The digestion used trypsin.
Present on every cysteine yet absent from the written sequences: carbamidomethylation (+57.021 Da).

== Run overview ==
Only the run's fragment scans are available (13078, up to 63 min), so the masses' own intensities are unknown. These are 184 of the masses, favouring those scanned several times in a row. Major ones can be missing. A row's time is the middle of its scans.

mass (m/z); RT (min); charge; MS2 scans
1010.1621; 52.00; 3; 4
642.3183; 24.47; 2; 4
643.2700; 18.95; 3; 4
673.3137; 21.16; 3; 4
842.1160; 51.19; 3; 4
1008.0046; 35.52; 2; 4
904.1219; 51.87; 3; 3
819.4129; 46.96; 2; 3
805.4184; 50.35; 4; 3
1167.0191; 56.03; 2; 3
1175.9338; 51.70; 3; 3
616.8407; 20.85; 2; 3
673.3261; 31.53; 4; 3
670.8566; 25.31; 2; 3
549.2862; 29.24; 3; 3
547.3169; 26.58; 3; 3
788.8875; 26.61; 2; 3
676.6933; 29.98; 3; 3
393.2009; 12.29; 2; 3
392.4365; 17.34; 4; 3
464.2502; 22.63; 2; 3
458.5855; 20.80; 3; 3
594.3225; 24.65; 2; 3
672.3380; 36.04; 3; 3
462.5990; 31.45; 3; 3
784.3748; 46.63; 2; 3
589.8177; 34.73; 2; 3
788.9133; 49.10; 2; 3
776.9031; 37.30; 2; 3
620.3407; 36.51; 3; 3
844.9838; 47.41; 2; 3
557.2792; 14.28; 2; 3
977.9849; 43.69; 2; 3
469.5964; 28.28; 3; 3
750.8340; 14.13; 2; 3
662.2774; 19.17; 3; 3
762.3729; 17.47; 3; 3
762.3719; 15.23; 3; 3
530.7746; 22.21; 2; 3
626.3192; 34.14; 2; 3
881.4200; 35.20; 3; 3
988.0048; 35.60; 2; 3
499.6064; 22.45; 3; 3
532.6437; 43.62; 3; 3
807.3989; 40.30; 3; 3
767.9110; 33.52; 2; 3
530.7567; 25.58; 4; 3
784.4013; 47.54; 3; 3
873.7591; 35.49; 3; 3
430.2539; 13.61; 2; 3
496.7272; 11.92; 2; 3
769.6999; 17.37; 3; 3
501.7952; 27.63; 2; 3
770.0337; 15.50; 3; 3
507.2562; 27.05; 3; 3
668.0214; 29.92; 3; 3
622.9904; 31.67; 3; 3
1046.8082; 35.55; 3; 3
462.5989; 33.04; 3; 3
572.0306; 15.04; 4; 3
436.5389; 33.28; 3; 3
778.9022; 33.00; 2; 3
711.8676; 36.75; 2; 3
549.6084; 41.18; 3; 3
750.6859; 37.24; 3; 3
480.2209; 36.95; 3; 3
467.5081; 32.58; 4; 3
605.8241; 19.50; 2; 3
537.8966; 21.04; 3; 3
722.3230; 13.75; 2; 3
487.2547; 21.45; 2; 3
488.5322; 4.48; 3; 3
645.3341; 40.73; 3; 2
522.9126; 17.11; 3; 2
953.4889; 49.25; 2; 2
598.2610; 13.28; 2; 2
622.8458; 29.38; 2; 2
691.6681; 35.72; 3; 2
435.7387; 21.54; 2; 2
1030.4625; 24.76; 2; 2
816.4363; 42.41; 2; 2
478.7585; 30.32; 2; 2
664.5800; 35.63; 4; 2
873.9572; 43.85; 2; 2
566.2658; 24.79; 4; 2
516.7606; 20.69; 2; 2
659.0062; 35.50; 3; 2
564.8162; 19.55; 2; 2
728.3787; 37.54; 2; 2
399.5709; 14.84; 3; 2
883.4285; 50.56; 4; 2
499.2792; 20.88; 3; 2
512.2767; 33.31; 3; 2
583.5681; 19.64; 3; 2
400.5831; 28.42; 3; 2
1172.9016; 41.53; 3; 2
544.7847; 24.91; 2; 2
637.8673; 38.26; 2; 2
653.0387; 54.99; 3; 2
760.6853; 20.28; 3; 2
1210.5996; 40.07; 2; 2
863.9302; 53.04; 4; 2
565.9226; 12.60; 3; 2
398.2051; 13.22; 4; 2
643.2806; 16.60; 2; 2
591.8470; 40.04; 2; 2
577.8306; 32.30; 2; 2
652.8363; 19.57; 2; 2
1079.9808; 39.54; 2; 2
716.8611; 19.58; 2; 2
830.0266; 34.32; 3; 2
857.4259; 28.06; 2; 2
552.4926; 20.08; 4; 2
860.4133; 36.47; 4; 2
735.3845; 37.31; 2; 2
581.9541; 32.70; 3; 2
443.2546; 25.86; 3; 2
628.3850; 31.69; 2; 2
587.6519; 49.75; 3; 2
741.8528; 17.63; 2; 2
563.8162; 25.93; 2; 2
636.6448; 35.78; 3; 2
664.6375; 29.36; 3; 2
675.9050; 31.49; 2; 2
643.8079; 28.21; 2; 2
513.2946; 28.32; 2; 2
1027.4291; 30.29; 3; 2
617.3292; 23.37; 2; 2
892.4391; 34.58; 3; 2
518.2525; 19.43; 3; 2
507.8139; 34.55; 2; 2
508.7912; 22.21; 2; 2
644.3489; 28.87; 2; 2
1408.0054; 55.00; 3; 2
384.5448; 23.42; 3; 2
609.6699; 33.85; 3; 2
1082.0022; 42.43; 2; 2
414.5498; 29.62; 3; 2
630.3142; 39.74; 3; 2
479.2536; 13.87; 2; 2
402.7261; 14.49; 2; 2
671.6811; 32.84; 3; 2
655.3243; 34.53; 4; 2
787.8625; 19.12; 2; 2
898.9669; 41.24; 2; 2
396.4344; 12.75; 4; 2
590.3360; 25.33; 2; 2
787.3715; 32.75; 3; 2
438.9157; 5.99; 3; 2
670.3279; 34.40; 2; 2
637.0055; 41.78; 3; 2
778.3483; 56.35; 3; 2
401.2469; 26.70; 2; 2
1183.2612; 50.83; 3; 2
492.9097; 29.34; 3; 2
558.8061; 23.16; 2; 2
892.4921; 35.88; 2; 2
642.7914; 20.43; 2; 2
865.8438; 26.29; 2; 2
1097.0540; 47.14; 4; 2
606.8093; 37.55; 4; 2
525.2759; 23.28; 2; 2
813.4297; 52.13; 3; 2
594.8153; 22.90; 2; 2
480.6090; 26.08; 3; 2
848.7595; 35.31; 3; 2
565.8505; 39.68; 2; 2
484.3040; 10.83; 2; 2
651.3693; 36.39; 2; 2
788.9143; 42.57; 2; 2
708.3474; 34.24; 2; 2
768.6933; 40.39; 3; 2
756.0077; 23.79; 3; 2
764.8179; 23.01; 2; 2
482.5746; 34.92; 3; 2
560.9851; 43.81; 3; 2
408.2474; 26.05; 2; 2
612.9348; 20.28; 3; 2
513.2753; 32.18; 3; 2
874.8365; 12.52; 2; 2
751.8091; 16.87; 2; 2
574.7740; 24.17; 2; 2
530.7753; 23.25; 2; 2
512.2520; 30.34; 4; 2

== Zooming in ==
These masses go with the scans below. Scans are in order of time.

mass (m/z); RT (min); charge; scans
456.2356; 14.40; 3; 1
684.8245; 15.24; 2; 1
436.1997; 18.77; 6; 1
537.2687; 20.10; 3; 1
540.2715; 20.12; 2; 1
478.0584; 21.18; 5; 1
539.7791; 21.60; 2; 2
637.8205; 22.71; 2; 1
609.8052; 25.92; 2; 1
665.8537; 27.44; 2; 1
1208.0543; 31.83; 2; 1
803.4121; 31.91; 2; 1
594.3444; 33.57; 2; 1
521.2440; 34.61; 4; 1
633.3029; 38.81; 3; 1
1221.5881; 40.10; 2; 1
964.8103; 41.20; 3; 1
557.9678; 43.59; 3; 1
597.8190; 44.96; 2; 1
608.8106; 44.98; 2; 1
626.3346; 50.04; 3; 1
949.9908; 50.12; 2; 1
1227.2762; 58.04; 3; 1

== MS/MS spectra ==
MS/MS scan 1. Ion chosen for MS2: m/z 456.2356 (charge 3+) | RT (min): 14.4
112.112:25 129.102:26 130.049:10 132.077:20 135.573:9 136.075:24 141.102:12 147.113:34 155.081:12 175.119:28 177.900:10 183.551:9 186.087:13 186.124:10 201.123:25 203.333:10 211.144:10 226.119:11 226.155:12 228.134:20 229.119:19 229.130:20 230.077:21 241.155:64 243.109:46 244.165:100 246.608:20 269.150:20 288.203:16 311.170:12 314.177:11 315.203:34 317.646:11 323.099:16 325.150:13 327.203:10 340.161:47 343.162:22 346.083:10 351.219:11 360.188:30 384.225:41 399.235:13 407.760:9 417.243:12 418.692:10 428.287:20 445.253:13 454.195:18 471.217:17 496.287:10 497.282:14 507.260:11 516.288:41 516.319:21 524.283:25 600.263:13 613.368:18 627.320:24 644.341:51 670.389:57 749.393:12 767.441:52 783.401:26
Call: LDNQEPGGQIAPK (99%)
Fragment annotation:
ion	m/z
y1-18	129.102
y1	147.113
a2	201.123
y2-18	226.155
b2	229.119
int. GGQ	243.109
y2	244.165
y3	315.203
b3-18	325.150
int. PGGQ	340.161
b3	343.162
y8(2+)	384.225
y4	428.287
b4-17	454.195
b4	471.217
int. PGGQIA	524.283
b5	600.263
y6	613.368
y7	670.389
y8	767.441

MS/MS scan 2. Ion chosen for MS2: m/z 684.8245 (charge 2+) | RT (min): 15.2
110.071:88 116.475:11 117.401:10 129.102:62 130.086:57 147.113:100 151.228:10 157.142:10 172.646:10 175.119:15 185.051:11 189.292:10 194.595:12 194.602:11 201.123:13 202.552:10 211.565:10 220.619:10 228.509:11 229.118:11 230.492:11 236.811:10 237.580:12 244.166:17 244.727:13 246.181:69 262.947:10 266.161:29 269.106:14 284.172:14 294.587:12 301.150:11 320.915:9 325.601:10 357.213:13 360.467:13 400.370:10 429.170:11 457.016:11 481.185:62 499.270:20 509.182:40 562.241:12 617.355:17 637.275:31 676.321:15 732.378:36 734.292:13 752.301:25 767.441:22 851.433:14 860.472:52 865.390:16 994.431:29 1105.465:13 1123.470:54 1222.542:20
Call: (pyro)-QEMHKDLEEVK (99%)
Fragment annotation:
ion	m/z
immonium H	110.071
y1-18	129.102
y1-17	130.086
y1	147.113
int. DL-28	201.123
int. DL	229.118
y2	246.181
int. HK	266.161
int. MH	269.106
y3-18	357.213
a4	481.185
y8(2+)	499.270
b4	509.182
b9(2+)	562.241
y5	617.355
b5	637.275
p-17(2+)	676.321
y6	732.378
b6-18	734.292
b6	752.301
y7	860.472
b7	865.390
b8	994.431
b9-18	1105.465
b9	1123.470
b10	1222.542

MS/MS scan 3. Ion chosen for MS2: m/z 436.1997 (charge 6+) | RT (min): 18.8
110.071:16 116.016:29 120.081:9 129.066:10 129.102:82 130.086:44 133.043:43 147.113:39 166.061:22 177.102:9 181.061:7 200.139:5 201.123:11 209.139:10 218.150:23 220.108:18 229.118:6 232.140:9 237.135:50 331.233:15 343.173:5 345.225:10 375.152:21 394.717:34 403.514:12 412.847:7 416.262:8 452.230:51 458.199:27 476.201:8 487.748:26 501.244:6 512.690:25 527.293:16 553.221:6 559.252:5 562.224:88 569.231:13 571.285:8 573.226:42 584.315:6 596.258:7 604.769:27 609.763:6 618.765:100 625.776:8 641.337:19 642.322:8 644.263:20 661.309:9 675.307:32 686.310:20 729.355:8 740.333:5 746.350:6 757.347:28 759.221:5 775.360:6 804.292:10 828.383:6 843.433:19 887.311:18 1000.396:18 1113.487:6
Call: VHKECCHGDLLECADDRADLAK (99%)
Fragment annotation:
ion	m/z
immonium H	110.071
y1-18	129.102
y1-17	130.086
immonium C(cam)	133.043
y1	147.113
y2-18	200.139
y2-17	201.123
a2	209.139
y2	218.150
int. DL	229.118
b2	237.135
y3	331.233
int. DRA	343.173
b9(3+)	375.152
y7(2+)	394.717
b10(3+)	412.847
y8(2+)	452.230
int. ADDR	458.199
b7(2+)	476.201
y9(2+)	487.748
b9-18(2+)	553.221
y10-17(2+)	559.252
b9(2+)	562.224
b10-18(2+)	609.763
b10(2+)	618.765
b11(2+)	675.307

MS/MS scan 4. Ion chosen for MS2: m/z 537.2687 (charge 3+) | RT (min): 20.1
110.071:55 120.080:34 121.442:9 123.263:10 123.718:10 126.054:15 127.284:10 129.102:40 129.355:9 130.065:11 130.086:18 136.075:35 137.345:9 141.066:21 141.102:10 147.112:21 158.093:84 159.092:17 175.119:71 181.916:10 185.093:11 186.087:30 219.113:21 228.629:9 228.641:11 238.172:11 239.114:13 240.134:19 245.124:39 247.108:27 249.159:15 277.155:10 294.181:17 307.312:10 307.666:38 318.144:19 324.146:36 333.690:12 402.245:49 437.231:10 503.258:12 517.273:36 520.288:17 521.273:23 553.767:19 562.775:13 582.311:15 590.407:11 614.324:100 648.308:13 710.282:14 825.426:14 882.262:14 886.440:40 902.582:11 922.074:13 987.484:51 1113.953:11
Call: unidentified

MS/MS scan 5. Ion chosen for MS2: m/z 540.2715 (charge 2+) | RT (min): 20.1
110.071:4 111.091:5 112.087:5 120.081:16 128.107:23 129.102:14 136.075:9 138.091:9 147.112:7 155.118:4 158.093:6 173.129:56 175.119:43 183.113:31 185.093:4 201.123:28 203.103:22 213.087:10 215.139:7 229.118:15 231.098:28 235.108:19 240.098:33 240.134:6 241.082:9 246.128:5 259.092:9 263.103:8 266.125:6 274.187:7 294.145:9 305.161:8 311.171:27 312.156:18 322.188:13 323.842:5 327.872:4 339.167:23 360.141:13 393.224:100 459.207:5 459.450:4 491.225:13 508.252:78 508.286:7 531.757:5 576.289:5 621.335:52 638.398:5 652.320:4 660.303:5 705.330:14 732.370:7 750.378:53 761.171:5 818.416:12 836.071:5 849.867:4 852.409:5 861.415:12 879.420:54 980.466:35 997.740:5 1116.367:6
Call: VTEEIN(deam)AFR (99%)
Fragment annotation:
ion	m/z
immonium R-17	112.087
immonium F	120.081
y1-17	158.093
a2	173.129
y1	175.119
b2-18	183.113
b2	201.123
int. TE-28	203.103
int. TE-18	213.087
int. IN(deam)	229.118
int. TE	231.098
int. EE-18	241.082
int. EE	259.092
y2-17	305.161
y5(2+)	311.171
b3-18	312.156
y2	322.188
int. TEE	360.141
y3	393.224
b4	459.207
y4-17	491.225
y4	508.252
p-17(2+)	531.757
y5	621.335
y6-18	732.370
y6	750.378
y7-18	861.415
y7	879.420
y8	980.466

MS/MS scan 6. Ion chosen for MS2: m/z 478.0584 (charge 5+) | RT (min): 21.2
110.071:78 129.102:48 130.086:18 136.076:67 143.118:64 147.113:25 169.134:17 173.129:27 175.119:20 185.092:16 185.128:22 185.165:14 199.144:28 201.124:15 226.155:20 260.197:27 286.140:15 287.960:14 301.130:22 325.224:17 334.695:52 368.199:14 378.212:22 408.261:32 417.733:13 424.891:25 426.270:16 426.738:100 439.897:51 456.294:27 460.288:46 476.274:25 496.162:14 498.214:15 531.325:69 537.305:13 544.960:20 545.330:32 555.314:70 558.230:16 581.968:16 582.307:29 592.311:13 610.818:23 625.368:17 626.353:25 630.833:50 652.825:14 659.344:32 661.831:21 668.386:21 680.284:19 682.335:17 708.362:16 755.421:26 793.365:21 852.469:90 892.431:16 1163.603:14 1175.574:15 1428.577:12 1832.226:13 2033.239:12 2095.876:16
Call: KPVTEAQSCHLAIVPSHAVVSR (99%)
Fragment annotation:
ion	m/z
immonium H	110.071
int. VT-28	173.129
y1	175.119
int. PS	185.092
int. LA	185.128
int. VV	199.144
int. VT	201.124
b2	226.155
b3	325.224
y6(2+)	334.695
y7(2+)	378.212
b4-18	408.261
y8-18(2+)	417.733
b4	426.270
y8(2+)	426.738
y4	460.288
y9(2+)	476.274
int. SCHL	498.214
y5	531.325
b5-18	537.305
y15(3+)	544.960
b5	555.314
b6	626.353
b12-18(2+)	652.825
b12(2+)	661.831
y6	668.386
y7	755.421
y8	852.469

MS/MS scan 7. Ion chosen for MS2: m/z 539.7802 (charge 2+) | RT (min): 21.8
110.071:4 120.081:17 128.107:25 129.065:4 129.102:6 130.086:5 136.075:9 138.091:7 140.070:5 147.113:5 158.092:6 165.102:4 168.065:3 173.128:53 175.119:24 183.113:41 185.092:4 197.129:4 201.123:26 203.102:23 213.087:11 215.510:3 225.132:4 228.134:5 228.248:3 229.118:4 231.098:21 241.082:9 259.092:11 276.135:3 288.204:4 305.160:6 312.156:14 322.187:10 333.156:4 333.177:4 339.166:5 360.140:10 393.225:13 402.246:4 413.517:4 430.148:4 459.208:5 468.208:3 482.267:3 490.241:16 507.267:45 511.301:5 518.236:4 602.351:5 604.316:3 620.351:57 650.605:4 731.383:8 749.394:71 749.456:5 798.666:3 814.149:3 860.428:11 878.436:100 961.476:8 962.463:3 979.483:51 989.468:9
Against scan 5, the neutral mass is about 0.98 Da lighter. Recurring here: scan 5's b2, b4, y1, y2 and y3. Shifted by that mass: scan 5's y4 to 507.267, y5 to 620.351, y6 to 749.394, y7 to 878.436, y8 to 979.483.
Call: VTEEINAFR (99%)
Fragment annotation:
ion	m/z
immonium F	120.081
y1-17	158.092
a2	173.128
y1	175.119
b2-18	183.113
b2	201.123
int. TE-28	203.102
int. TE-18	213.087
int. IN	228.134
int. TE	231.098
int. EE-18	241.082
int. EE	259.092
y2-17	305.160
b3-18	312.156
y2	322.187
int. NAF	333.156
int. TEE	360.140
y3	393.225
b4	459.208
y8(2+)	490.241
y4	507.267
y5	620.351
y6-18	731.383
y6	749.394
y7-18	860.428
y7	878.436
y8-18	961.476
y8-17	962.463
y8	979.483

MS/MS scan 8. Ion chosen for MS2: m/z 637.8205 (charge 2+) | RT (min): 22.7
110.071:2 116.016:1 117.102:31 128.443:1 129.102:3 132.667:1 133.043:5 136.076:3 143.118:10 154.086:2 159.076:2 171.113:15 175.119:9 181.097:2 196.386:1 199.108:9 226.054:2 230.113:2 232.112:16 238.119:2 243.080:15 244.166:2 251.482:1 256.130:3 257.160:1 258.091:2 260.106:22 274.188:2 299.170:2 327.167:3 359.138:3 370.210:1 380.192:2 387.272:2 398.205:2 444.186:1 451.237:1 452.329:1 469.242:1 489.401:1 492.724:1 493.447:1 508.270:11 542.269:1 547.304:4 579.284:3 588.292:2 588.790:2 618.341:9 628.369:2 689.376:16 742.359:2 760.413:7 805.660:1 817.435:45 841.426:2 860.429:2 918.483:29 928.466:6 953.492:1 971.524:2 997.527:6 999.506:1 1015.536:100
Call: VCPTGAAACLVR (99%)
Fragment annotation:
ion	m/z
immonium C(cam)	133.043
int. TG	159.076
int. PT-28	171.113
y1	175.119
int. PT-18	181.097
int. PT	199.108
int. TGA	230.113
a2	232.112
int. PTG-18	238.119
int. PTG	256.130
y2-17	257.160
int. CP	258.091
b2	260.106
y2	274.188
int. PTGA	327.167
int. CPT	359.138
y3	387.272
int. PTGAA	398.205
int. PTGAAA	469.242
y10(2+)	508.270
y4	547.304
y11-18(2+)	579.284
y11(2+)	588.292
y11(2+) M+1	588.790
y5	618.341
y6	689.376
y7	760.413
y8	817.435
y9	918.483
y10-18	997.527
y10	1015.536

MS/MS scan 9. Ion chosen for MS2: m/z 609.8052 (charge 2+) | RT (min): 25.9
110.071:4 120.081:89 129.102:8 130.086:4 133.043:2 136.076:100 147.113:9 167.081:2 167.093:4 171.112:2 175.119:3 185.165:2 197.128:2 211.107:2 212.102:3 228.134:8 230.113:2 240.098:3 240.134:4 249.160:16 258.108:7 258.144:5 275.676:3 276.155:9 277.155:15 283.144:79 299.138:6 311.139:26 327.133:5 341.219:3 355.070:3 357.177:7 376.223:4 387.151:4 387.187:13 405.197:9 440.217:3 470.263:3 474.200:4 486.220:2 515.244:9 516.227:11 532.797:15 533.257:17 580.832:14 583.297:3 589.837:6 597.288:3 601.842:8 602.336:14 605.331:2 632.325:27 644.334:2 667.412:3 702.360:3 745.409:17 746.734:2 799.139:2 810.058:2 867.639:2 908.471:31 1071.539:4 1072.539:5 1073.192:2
Call: FYYIVQEEK (99%)
Fragment annotation:
ion	m/z
immonium F	120.081
y1-18	129.102
y1-17	130.086
immonium Y	136.076
y1	147.113
int. VQ	228.134
int. QE-28	230.113
int. QE-18	240.098
int. YI-28	249.160
int. QE	258.108
y2-18	258.144
y2	276.155
int. YI	277.155
a2	283.144
int. YY-28	299.138
b2	311.139
int. YY	327.133
int. IVQ	341.219
int. VQE	357.177
int. YIV	376.223
int. QEE	387.151
y3-18	387.187
y3	405.197
int. YYI	440.217
int. IVQE	470.263
b3	474.200
int. VQEE	486.220
y4-18	515.244
y4-17	516.227
y4	533.257
y5	632.325
y6	745.409
y7	908.471
y8	1071.539

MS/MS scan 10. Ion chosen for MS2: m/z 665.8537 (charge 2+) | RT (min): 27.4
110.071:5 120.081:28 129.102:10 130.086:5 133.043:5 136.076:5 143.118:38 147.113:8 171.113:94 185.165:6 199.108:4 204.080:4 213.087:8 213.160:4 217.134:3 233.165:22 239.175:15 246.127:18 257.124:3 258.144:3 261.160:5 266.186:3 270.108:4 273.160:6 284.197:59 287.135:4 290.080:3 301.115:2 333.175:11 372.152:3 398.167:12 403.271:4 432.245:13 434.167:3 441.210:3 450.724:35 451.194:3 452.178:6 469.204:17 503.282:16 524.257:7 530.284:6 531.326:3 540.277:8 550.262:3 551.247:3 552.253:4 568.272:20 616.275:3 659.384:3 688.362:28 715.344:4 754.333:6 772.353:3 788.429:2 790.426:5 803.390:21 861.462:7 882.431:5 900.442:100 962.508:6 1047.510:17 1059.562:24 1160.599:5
Call: AVLFPDGQAVGEK (99%)
Fragment annotation:
ion	m/z
immonium F	120.081
y1-18	129.102
y1-17	130.086
a2	143.118
y1	147.113
b2	171.113
int. VL-28	185.165
int. PD	213.087
int. VL	213.160
int. LF-28	233.165
int. GQA	257.124
y2-18	258.144
int. LF	261.160
b3-18	266.186
int. PDG	270.108
b3	284.197
int. DGQ	301.115
y3	333.175
int. DGQA	372.152
int. PDGQ	398.167
y4	432.245
y9(2+)	450.724
int. PDGQA	469.204
y5	503.282
y10(2+)	524.257
int. PDGQAV	568.272
y7	688.362
y8	803.390
b9-17	882.431
y9	900.442
y10	1047.510
y11	1160.599

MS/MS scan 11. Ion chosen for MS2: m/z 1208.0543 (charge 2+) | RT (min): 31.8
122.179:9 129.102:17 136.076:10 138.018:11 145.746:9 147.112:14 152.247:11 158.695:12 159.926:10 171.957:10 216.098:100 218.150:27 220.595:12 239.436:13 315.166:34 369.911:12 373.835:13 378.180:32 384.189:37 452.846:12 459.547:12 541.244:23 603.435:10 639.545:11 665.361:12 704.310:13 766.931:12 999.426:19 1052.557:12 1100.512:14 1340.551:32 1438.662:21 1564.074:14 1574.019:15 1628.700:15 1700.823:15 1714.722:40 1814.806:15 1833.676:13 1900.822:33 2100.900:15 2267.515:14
Call: no reliable match

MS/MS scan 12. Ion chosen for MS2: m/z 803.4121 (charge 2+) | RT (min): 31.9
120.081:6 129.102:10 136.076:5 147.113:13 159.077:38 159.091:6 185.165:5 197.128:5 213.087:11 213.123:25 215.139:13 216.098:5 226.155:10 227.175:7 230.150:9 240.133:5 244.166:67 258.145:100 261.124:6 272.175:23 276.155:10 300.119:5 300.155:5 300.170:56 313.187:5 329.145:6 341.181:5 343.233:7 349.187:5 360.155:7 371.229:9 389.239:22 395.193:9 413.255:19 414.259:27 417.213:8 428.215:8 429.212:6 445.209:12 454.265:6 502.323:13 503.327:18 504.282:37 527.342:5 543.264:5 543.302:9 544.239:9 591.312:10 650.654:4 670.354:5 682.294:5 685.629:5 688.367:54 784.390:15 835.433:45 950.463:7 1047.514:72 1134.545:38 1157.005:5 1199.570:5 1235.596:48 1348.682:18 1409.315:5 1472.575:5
Call: TGVITSPDFPSPYPK (99%)
Fragment annotation:
ion	m/z
immonium F	120.081
y1-18	129.102
immonium Y	136.076
y1	147.113
b2	159.077
int. IT-18	197.128
int. PD	213.087
int. IT	215.139
y2-18	226.155
a3	230.150
b3-18	240.133
y2	244.166
b3	258.145
int. PY	261.124
int. SPD	300.119
a4	343.233
int. PDF	360.155
b4	371.229
int. FPSP	429.212
int. PSPY	445.209
b5-18	454.265
y4	504.282
int. PDFPS	544.239
y5	591.312
y6-18	670.354
y6	688.367
y7	835.433
y8	950.463
y9	1047.514
y10	1134.545
y11	1235.596
y12	1348.682

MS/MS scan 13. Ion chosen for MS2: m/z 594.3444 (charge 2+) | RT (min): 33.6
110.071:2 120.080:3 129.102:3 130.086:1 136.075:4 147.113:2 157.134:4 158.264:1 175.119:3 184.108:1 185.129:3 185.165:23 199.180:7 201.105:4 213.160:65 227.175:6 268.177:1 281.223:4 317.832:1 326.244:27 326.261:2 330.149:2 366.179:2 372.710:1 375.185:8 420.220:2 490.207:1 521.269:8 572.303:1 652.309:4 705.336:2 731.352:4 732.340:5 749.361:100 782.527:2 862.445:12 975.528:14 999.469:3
Call: VLLIPMTTGSR (99%)
Fragment annotation:
ion	m/z
y1	175.119
a2	185.165
int. LL-28	199.180
b2	213.160
int. LL	227.175
b3	326.244
int. PMT	330.149
y7-18(2+)	366.179
y7(2+)	375.185
y4	420.220
y5	521.269
y6	652.309
y7-18	731.352
y7-17	732.340
y7	749.361
y8	862.445
y9	975.528

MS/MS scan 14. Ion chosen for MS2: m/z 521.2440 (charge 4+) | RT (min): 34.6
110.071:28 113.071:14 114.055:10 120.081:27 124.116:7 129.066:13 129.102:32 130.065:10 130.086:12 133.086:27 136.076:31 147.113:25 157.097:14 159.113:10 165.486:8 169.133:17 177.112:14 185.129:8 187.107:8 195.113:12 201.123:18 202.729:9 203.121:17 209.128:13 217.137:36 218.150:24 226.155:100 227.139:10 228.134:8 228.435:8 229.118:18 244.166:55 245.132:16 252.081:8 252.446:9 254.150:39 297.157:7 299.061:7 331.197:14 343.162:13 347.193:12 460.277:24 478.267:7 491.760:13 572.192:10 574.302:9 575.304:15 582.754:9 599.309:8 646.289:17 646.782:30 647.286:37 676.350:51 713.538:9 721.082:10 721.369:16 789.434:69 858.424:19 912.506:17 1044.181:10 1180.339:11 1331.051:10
Call: IMVGADSVQCYHFGWSPK (90%)
Fragment annotation:
ion	m/z
immonium H	110.071
immonium F	120.081
y1-18	129.102
y1-17	130.086
immonium Y	136.076
y1	147.113
y3-18(2+)	157.097
a2	217.137
y2-18	226.155
y2-17	227.139
int. VGA	228.134
y2	244.166
b2	245.132
y3	331.197
int. VGAD	343.162
y5	574.302
y9-17(2+)	582.754
y10-18(2+)	646.289
y10-17(2+)	646.782
y10-17(2+) M+1	647.286
y6	721.369
y7	858.424

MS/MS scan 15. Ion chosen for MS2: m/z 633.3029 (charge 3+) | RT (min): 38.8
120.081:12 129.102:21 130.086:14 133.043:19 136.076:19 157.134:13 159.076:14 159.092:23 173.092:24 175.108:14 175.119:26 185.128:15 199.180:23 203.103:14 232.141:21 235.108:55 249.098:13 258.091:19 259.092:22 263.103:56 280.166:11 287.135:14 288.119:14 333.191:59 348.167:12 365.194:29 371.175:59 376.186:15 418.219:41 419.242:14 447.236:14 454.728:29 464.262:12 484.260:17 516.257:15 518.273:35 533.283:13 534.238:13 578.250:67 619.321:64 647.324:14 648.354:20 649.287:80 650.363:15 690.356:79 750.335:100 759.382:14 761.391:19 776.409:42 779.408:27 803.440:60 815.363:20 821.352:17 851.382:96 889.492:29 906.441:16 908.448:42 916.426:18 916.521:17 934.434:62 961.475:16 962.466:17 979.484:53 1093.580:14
Call: LPCLYTGEITTACWGR (99%)
Fragment annotation:
ion	m/z
immonium C(cam)	133.043
immonium Y	136.076
immonium W	159.092
y1	175.119
y2	232.141
int. TGE	288.119
b3	371.175
y3	418.219
b4	484.260
int. PCLY	534.238
y4	578.250
b5	647.324
y5	649.287
y6	750.335
y7	851.382
a8	906.441
b8-18	916.426
b8	934.434
Another precursor seems to contribute: QHVVSVEEALLATGQWK, charge 3, m/z 632.34; its peaks: y2 333.191, b3 365.194, b4 464.262, y4 518.273, y5 619.321, b6 650.363, y6 690.356, b7 779.408, y7 803.440, b8 908.448, y8 916.521, b9 979.484

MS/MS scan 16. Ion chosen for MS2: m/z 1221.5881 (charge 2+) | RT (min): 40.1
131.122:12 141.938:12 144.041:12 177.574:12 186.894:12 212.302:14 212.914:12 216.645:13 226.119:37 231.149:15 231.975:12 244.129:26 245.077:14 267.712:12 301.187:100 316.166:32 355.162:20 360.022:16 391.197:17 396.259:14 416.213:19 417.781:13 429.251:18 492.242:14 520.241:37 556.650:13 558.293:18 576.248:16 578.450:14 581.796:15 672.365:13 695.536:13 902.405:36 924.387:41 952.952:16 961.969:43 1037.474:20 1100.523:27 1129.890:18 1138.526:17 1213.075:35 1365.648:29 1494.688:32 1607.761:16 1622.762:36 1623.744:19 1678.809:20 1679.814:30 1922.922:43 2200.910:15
Call: unknown

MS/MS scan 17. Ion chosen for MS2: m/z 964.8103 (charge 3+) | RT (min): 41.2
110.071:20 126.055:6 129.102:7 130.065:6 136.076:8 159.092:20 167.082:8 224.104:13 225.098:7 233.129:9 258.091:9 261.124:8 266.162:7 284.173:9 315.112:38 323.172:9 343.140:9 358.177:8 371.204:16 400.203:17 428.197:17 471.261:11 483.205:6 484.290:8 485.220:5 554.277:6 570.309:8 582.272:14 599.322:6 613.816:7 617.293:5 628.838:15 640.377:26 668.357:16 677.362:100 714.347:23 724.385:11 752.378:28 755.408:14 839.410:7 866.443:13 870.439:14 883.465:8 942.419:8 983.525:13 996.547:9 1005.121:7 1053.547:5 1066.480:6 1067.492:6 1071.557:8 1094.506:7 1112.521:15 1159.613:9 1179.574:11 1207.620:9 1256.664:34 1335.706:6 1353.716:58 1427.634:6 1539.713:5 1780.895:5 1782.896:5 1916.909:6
Call: WSSPPQCVGLPCGLPPYIQN(deam)GVISHK (90%)
Fragment annotation:
ion	m/z
immonium H	110.071
y1-18	129.102
immonium Y	136.076
immonium W	159.092
int. SH	225.098
int. PY-28	233.129
int. PC	258.091
int. PY	261.124
y2-18	266.162
y2	284.173
int. PCG	315.112
int. PPQ	323.172
b3-18	343.140
int. PPY	358.177
y3	371.204
int. GLPC	428.197
int. LPPY	471.261
int. PPQC	483.205
y4	484.290
int. PQCV	485.220
int. PPQCV	582.272
int. PPYIQ	599.322
int. PYIQN(deam)	617.293
y11(2+)	628.838
y6	640.377
y12-18(2+)	668.357
y12(2+)	677.362
int. PPYIQN(deam)	714.347
y7	755.408
y8-17	866.443
y8	883.465
b8	942.419
y9	996.547
b10-18	1094.506
b10	1112.521
y10	1159.613
y11	1256.664
y12-18	1335.706
y12	1353.716
b14	1539.713
y16	1780.895

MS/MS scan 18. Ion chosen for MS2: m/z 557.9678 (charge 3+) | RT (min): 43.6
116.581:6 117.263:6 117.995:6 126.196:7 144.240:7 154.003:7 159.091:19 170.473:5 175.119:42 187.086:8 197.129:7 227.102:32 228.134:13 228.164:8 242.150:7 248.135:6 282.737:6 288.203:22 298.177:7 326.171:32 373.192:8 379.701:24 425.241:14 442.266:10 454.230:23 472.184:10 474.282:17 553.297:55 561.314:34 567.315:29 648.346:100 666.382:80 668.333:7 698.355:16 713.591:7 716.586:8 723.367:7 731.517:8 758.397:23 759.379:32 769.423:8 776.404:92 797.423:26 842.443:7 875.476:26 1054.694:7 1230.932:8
Call: VPEVQLMVQSSWLR (99%)
Fragment annotation:
ion	m/z
immonium W	159.091
y1	175.119
b2	197.129
int. PE	227.102
int. VQ	228.134
int. QL	242.150
y2	288.203
a3	298.177
b3	326.171
int. QLM	373.192
y6-18(2+)	379.701
b4	425.241
int. PEVQ	454.230
y3	474.282
b5	553.297
y4	561.314
int. PEVQL	567.315
y5	648.346
b6	666.382
int. PEVQLM	698.355
y6-18	758.397
y6-17	759.379
a7	769.423
y6	776.404
b7	797.423
y7	875.476

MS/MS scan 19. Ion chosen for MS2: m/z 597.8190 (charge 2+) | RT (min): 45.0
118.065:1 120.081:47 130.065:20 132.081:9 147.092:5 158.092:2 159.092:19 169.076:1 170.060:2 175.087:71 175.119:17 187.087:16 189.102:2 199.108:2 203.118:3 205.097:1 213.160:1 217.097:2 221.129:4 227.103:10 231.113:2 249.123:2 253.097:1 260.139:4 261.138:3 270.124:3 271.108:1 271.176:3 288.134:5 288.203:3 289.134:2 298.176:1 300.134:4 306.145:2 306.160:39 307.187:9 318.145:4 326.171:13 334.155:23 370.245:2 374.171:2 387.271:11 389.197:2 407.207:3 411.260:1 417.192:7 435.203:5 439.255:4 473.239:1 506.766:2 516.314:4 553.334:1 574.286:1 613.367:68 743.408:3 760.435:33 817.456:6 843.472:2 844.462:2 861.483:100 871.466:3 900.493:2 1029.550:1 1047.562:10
Call: FWTFPEVLR (99%)
Fragment annotation:
ion	m/z
immonium F	120.081
y1-17	158.092
immonium W	159.092
y1	175.119
int. PE-28	199.108
int. VL	213.160
int. TF-28	221.129
int. PE	227.103
int. TF-18	231.113
int. TF	249.123
int. WT-28	260.139
int. WT-18	270.124
y2-17	271.176
int. WT	288.134
y2	288.203
a2	306.160
y5(2+)	307.187
int. PEV	326.171
b2	334.155
y3-17	370.245
int. FPE	374.171
y3	387.271
a3	407.207
b3-18	417.192
b3	435.203
int. PEVL	439.255
int. FPEV	473.239
y4	516.314
y5	613.367
y6-17	743.408
y6	760.435
y7-18	843.472
y7-17	844.462
y7	861.483
y8-18	1029.550
y8	1047.562

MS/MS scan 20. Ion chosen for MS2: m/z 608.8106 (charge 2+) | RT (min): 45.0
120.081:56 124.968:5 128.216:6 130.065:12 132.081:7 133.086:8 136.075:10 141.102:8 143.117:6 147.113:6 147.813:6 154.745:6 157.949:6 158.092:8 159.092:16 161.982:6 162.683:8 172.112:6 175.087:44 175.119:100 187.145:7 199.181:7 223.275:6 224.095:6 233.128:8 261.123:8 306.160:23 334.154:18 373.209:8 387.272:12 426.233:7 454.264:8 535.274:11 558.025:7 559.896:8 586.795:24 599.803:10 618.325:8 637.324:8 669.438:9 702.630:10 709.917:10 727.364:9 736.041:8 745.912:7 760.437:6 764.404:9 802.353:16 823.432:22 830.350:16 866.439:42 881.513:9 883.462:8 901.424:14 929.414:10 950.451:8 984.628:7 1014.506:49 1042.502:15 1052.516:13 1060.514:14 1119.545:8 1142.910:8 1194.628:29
Compared with scan 19, this peptide measures about 21.98 Da heavier. Shared peaks include scan 19's b2, y1 and y3. Shifted by that mass: that scan's y7 to 883.462.
Call: FWTFPEVLR, carrying a sodium ion in place of a proton (+21.982 Da) at an undetermined site (90%)
Fragment annotation:
ion	m/z
immonium F	120.081
y1-17	158.092
immonium W	159.092
y1	175.119
a2	306.160
b2	334.154
y3	387.272
y8(2+)	535.274
p-18(2+)	599.803
y5-17	618.325
y6-18	764.404
a6	802.353
b6	830.350
y7-17	866.439
y7	883.462
a7	901.424
b7	929.414
a8	1014.506
b8	1042.502
y8-17	1052.516

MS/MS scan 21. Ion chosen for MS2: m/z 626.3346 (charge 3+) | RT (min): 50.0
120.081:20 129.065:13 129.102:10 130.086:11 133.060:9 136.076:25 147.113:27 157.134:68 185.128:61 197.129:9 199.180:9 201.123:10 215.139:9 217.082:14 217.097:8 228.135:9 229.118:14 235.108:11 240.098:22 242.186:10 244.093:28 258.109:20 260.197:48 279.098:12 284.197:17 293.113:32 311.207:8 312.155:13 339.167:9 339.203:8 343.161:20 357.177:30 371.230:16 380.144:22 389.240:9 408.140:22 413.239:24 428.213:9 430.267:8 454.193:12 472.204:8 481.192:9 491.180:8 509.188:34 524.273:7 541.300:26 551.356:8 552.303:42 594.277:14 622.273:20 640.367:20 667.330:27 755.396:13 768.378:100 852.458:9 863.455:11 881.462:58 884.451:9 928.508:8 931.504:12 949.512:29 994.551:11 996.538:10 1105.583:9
Call: ALVEQVDQLLTDYEIK (99%)
Fragment annotation:
ion	m/z
y1-18	129.102
y1-17	130.086
immonium Y	136.076
y1	147.113
a2	157.134
b2	185.128
int. LT-18	197.129
int. VE-28	201.123
int. LT	215.139
int. TD	217.082
int. QV	228.135
int. VE	229.118
int. EQ-18	240.098
y2-18	242.186
int. DQ	244.093
int. EQ	258.109
y2	260.197
int. DY	279.098
b3	284.197
int. YE	293.113
int. VEQ-18	339.167
int. QVD	343.161
int. VEQ	357.177
y3-18	371.230
int. TDY	380.144
y3	389.240
int. DYE	408.140
b4	413.239
int. EQVD	472.204
int. TDYE	509.188
b5-17	524.273
b5	541.300
y4	552.303
b6	640.367
y5	667.330
b7	755.396
y6	768.378
y7-18	863.455
y7	881.462
y8	994.551
b9	996.538
y9-17	1105.583

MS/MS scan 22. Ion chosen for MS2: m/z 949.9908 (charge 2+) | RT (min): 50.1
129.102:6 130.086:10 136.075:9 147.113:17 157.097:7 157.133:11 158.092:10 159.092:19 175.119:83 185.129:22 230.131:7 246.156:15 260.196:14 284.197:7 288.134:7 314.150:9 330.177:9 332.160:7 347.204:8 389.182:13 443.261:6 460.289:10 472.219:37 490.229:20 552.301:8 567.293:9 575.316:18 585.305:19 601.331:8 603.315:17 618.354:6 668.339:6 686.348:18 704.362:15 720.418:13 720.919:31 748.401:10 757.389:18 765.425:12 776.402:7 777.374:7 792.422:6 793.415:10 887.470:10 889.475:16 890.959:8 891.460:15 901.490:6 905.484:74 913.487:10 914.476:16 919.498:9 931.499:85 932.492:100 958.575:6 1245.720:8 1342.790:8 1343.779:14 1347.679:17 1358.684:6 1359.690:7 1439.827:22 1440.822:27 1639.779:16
Against scan 21, the neutral mass is about 21.99 Da heavier. Recurring here: scan 21's b2, b3, y1, y2 and y4. Shifted by that mass: that scan's b7 to 777.374.
Call: ALVEQVDQLLTDYEIK and a sodium ion in place of a proton (+21.982 Da), position not fixed by the fragments (90%)
Fragment annotation:
ion	m/z
y1-18	129.102
y1-17	130.086
immonium Y	136.075
y1	147.113
a2	157.133
b2	185.129
y2	260.196
b3	284.197
y4	552.301
b7	777.374
y15(2+)	914.476
b12	1347.679
y11	1358.684
y11 M+1	1359.690
b14	1639.779

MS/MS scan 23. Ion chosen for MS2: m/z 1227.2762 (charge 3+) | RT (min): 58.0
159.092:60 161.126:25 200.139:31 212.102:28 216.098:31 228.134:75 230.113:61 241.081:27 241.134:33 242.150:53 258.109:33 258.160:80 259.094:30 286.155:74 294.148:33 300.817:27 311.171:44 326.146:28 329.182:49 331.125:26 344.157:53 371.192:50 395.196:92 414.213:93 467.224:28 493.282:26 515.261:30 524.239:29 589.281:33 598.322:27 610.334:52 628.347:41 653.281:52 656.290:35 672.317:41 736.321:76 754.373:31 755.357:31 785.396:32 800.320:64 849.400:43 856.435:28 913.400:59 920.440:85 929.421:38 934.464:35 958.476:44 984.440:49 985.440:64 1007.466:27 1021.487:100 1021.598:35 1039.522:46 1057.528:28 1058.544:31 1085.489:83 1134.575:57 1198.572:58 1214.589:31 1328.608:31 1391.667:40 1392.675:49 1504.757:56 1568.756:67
Call: WVQTLSDQVQEELLNTQVIQELTALM(ox)EETM(ox)K (99%)
Fragment annotation:
ion	m/z
immonium W	159.092
a2	258.160
b2	286.155
y2	294.148
int. VQT-18	311.171
int. NTQ-18	326.146
int. VQT	329.182
int. SDQ	331.125
int. NTQ	344.157
int. IQE	371.192
y3	395.196
b3	414.213
b4	515.261
y4	524.239
y5-64	589.281
b5-18	610.334
b5	628.347
y5	653.281
y6-64	736.321
y6	800.320
y7-64	849.400
y7	913.400
y8-64	920.440
y8	984.440
y9-64	1021.487
b9-18	1039.522
b9	1057.528
y9	1085.489
y10-64	1134.575
y10	1198.572
y12-64	1391.667
y12-64 M+1	1392.675
y13-64	1504.757
y13	1568.756

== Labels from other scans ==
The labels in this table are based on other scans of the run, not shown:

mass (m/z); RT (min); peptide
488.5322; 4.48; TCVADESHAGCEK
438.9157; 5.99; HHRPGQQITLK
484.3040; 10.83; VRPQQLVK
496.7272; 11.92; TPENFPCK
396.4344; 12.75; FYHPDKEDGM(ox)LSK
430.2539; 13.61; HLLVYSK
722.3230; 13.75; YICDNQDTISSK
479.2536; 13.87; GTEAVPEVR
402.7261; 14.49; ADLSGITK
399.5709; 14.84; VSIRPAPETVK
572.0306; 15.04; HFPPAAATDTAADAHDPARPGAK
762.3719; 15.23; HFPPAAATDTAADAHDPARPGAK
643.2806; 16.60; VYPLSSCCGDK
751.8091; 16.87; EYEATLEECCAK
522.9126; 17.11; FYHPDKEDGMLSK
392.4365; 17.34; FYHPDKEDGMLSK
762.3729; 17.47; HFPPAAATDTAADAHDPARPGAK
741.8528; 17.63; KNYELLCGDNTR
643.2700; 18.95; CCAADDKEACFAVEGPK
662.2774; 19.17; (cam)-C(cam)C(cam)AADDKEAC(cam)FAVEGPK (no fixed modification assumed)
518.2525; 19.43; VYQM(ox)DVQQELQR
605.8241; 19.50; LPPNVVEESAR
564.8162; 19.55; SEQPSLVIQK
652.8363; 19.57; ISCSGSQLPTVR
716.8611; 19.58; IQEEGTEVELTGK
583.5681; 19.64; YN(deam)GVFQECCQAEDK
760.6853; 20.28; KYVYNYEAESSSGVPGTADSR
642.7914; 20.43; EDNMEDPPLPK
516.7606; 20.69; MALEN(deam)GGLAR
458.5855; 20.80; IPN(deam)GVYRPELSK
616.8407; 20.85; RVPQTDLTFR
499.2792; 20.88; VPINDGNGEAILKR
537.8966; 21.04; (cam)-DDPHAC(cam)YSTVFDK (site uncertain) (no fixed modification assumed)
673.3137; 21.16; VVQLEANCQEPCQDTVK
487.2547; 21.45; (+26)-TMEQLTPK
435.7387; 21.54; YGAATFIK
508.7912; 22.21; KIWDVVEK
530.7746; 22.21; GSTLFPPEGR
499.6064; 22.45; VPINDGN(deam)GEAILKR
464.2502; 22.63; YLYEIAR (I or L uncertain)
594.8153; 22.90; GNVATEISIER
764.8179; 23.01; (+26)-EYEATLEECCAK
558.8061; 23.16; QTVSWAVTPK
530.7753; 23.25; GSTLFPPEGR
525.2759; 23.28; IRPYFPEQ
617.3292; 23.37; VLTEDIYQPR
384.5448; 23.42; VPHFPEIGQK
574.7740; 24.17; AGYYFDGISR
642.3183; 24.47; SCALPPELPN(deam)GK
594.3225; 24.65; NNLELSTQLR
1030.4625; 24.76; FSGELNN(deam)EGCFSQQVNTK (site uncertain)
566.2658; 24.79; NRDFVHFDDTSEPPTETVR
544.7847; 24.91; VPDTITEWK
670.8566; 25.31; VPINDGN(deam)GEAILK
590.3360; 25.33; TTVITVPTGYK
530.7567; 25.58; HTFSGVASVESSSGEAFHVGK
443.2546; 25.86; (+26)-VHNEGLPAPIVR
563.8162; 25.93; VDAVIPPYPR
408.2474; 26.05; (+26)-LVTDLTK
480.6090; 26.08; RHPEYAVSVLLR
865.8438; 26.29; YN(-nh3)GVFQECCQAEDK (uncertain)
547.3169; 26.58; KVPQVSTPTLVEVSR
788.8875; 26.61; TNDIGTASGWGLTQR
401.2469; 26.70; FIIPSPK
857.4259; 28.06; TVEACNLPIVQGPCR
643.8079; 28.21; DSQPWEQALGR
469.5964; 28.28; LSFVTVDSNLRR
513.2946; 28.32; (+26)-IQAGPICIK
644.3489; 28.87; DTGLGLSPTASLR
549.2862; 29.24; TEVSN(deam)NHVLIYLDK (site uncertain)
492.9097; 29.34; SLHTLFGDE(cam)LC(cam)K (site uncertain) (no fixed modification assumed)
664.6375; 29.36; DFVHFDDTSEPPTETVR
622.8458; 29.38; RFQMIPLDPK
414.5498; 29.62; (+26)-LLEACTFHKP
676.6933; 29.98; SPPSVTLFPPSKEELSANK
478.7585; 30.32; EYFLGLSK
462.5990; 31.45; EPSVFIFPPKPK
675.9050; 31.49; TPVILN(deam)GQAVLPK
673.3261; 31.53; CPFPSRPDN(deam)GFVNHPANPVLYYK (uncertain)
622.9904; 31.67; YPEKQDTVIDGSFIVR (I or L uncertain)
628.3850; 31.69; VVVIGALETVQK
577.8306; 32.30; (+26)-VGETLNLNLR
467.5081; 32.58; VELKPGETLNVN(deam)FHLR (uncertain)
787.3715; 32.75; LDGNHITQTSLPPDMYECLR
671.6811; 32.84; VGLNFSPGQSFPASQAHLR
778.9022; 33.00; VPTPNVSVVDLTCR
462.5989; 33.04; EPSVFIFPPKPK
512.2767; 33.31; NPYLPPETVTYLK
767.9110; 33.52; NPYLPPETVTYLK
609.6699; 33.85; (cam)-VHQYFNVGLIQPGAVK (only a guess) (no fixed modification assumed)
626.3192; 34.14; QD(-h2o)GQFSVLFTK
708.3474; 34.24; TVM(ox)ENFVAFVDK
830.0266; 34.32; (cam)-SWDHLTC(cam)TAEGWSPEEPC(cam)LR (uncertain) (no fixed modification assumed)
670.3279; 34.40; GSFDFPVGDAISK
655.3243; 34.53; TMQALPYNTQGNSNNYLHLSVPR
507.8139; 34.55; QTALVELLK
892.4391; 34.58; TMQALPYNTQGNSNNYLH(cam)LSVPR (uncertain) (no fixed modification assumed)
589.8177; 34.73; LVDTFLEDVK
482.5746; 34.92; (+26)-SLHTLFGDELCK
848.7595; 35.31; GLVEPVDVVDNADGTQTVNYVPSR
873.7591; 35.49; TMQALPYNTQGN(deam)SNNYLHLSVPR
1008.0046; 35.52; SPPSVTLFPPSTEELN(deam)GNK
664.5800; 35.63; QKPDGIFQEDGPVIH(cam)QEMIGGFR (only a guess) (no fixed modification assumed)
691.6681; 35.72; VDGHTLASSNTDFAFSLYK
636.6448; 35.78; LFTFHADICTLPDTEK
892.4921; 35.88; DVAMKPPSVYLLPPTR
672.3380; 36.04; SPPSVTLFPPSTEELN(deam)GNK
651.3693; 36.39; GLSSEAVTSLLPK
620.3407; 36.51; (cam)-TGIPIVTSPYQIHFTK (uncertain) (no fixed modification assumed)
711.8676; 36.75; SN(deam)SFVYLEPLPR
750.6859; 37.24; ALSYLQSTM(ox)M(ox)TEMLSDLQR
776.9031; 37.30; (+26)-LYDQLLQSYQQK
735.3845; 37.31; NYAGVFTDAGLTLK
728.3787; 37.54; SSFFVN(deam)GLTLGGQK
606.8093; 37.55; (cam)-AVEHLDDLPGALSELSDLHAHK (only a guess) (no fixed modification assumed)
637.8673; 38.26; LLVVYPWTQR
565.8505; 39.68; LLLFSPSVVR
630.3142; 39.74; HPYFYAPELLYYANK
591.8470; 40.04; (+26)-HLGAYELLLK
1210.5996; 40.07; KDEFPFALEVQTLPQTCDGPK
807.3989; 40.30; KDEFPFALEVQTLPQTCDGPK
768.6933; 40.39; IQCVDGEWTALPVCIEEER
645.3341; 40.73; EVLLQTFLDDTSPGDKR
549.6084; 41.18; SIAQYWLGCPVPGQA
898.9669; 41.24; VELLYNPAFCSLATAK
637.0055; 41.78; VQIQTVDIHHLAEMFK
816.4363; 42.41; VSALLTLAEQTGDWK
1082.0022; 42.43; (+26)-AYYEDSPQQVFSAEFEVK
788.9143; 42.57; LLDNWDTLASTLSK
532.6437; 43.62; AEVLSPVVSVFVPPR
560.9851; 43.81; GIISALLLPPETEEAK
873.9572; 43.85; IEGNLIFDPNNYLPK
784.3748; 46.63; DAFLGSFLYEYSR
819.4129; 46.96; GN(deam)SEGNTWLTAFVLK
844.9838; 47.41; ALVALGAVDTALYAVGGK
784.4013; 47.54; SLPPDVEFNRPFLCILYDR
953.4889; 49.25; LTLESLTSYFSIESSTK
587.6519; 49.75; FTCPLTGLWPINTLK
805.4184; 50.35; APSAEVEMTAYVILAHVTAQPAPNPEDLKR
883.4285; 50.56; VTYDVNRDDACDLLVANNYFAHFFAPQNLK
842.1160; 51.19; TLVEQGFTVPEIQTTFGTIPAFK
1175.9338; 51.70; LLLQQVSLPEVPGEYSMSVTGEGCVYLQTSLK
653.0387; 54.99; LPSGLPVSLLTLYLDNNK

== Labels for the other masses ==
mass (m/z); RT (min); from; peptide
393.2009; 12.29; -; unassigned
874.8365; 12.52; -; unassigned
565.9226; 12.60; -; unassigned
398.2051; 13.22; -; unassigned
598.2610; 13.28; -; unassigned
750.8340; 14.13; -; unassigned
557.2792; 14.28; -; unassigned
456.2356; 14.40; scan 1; LDNQEPGGQIAPK
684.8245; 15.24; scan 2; (pyro)-QEMHKDLEEVK
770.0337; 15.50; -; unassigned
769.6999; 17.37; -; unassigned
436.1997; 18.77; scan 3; VHKECCHGDLLECADDRADLAK
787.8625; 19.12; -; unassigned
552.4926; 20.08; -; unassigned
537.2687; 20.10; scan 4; unassigned
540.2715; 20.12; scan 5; VTEEIN(deam)AFR
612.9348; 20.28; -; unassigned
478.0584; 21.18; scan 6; KPVTEAQSCHLAIVPSHAVVSR
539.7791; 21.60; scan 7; VTEEINAFR
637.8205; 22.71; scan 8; VCPTGAAACLVR
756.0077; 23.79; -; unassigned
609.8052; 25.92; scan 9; FYYIVQEEK
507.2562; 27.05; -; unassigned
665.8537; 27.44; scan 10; AVLFPDGQAVGEK
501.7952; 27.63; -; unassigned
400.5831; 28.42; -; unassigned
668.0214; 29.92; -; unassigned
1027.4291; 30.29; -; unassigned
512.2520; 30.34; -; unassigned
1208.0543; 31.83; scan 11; unassigned
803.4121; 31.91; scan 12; TGVITSPDFPSPYPK
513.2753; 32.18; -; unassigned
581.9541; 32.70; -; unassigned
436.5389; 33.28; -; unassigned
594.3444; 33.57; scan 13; VLLIPMTTGSR
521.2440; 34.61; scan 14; IMVGADSVQCYHFGWSPK
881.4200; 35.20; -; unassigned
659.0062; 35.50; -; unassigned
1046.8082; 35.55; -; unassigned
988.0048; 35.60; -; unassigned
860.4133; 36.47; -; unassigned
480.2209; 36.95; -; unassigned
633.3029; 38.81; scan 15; LPCLYTGEITTACWGR
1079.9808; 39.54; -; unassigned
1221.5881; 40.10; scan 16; unassigned
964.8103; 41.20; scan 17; WSSPPQCVGLPCGLPPYIQN(deam)GVISHK
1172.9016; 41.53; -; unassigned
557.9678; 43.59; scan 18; VPEVQLMVQSSWLR
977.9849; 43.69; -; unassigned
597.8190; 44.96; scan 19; FWTFPEVLR
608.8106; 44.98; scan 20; FWTFPEVLR with a sodium ion in place of a proton (+21.982 Da) (unlocalised)
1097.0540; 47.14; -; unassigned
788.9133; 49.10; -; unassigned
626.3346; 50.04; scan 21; ALVEQVDQLLTDYEIK
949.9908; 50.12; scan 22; ALVEQVDQLLTDYEIK and a sodium ion in place of a proton (+21.982 Da), position not fixed by the fragments
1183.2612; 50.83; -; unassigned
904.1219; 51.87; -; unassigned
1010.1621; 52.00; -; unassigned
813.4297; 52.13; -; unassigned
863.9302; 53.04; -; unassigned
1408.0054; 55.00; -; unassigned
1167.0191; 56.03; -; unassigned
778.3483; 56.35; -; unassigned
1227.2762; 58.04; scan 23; WVQTLSDQVQEELLNTQVIQELTALM(ox)EETM(ox)K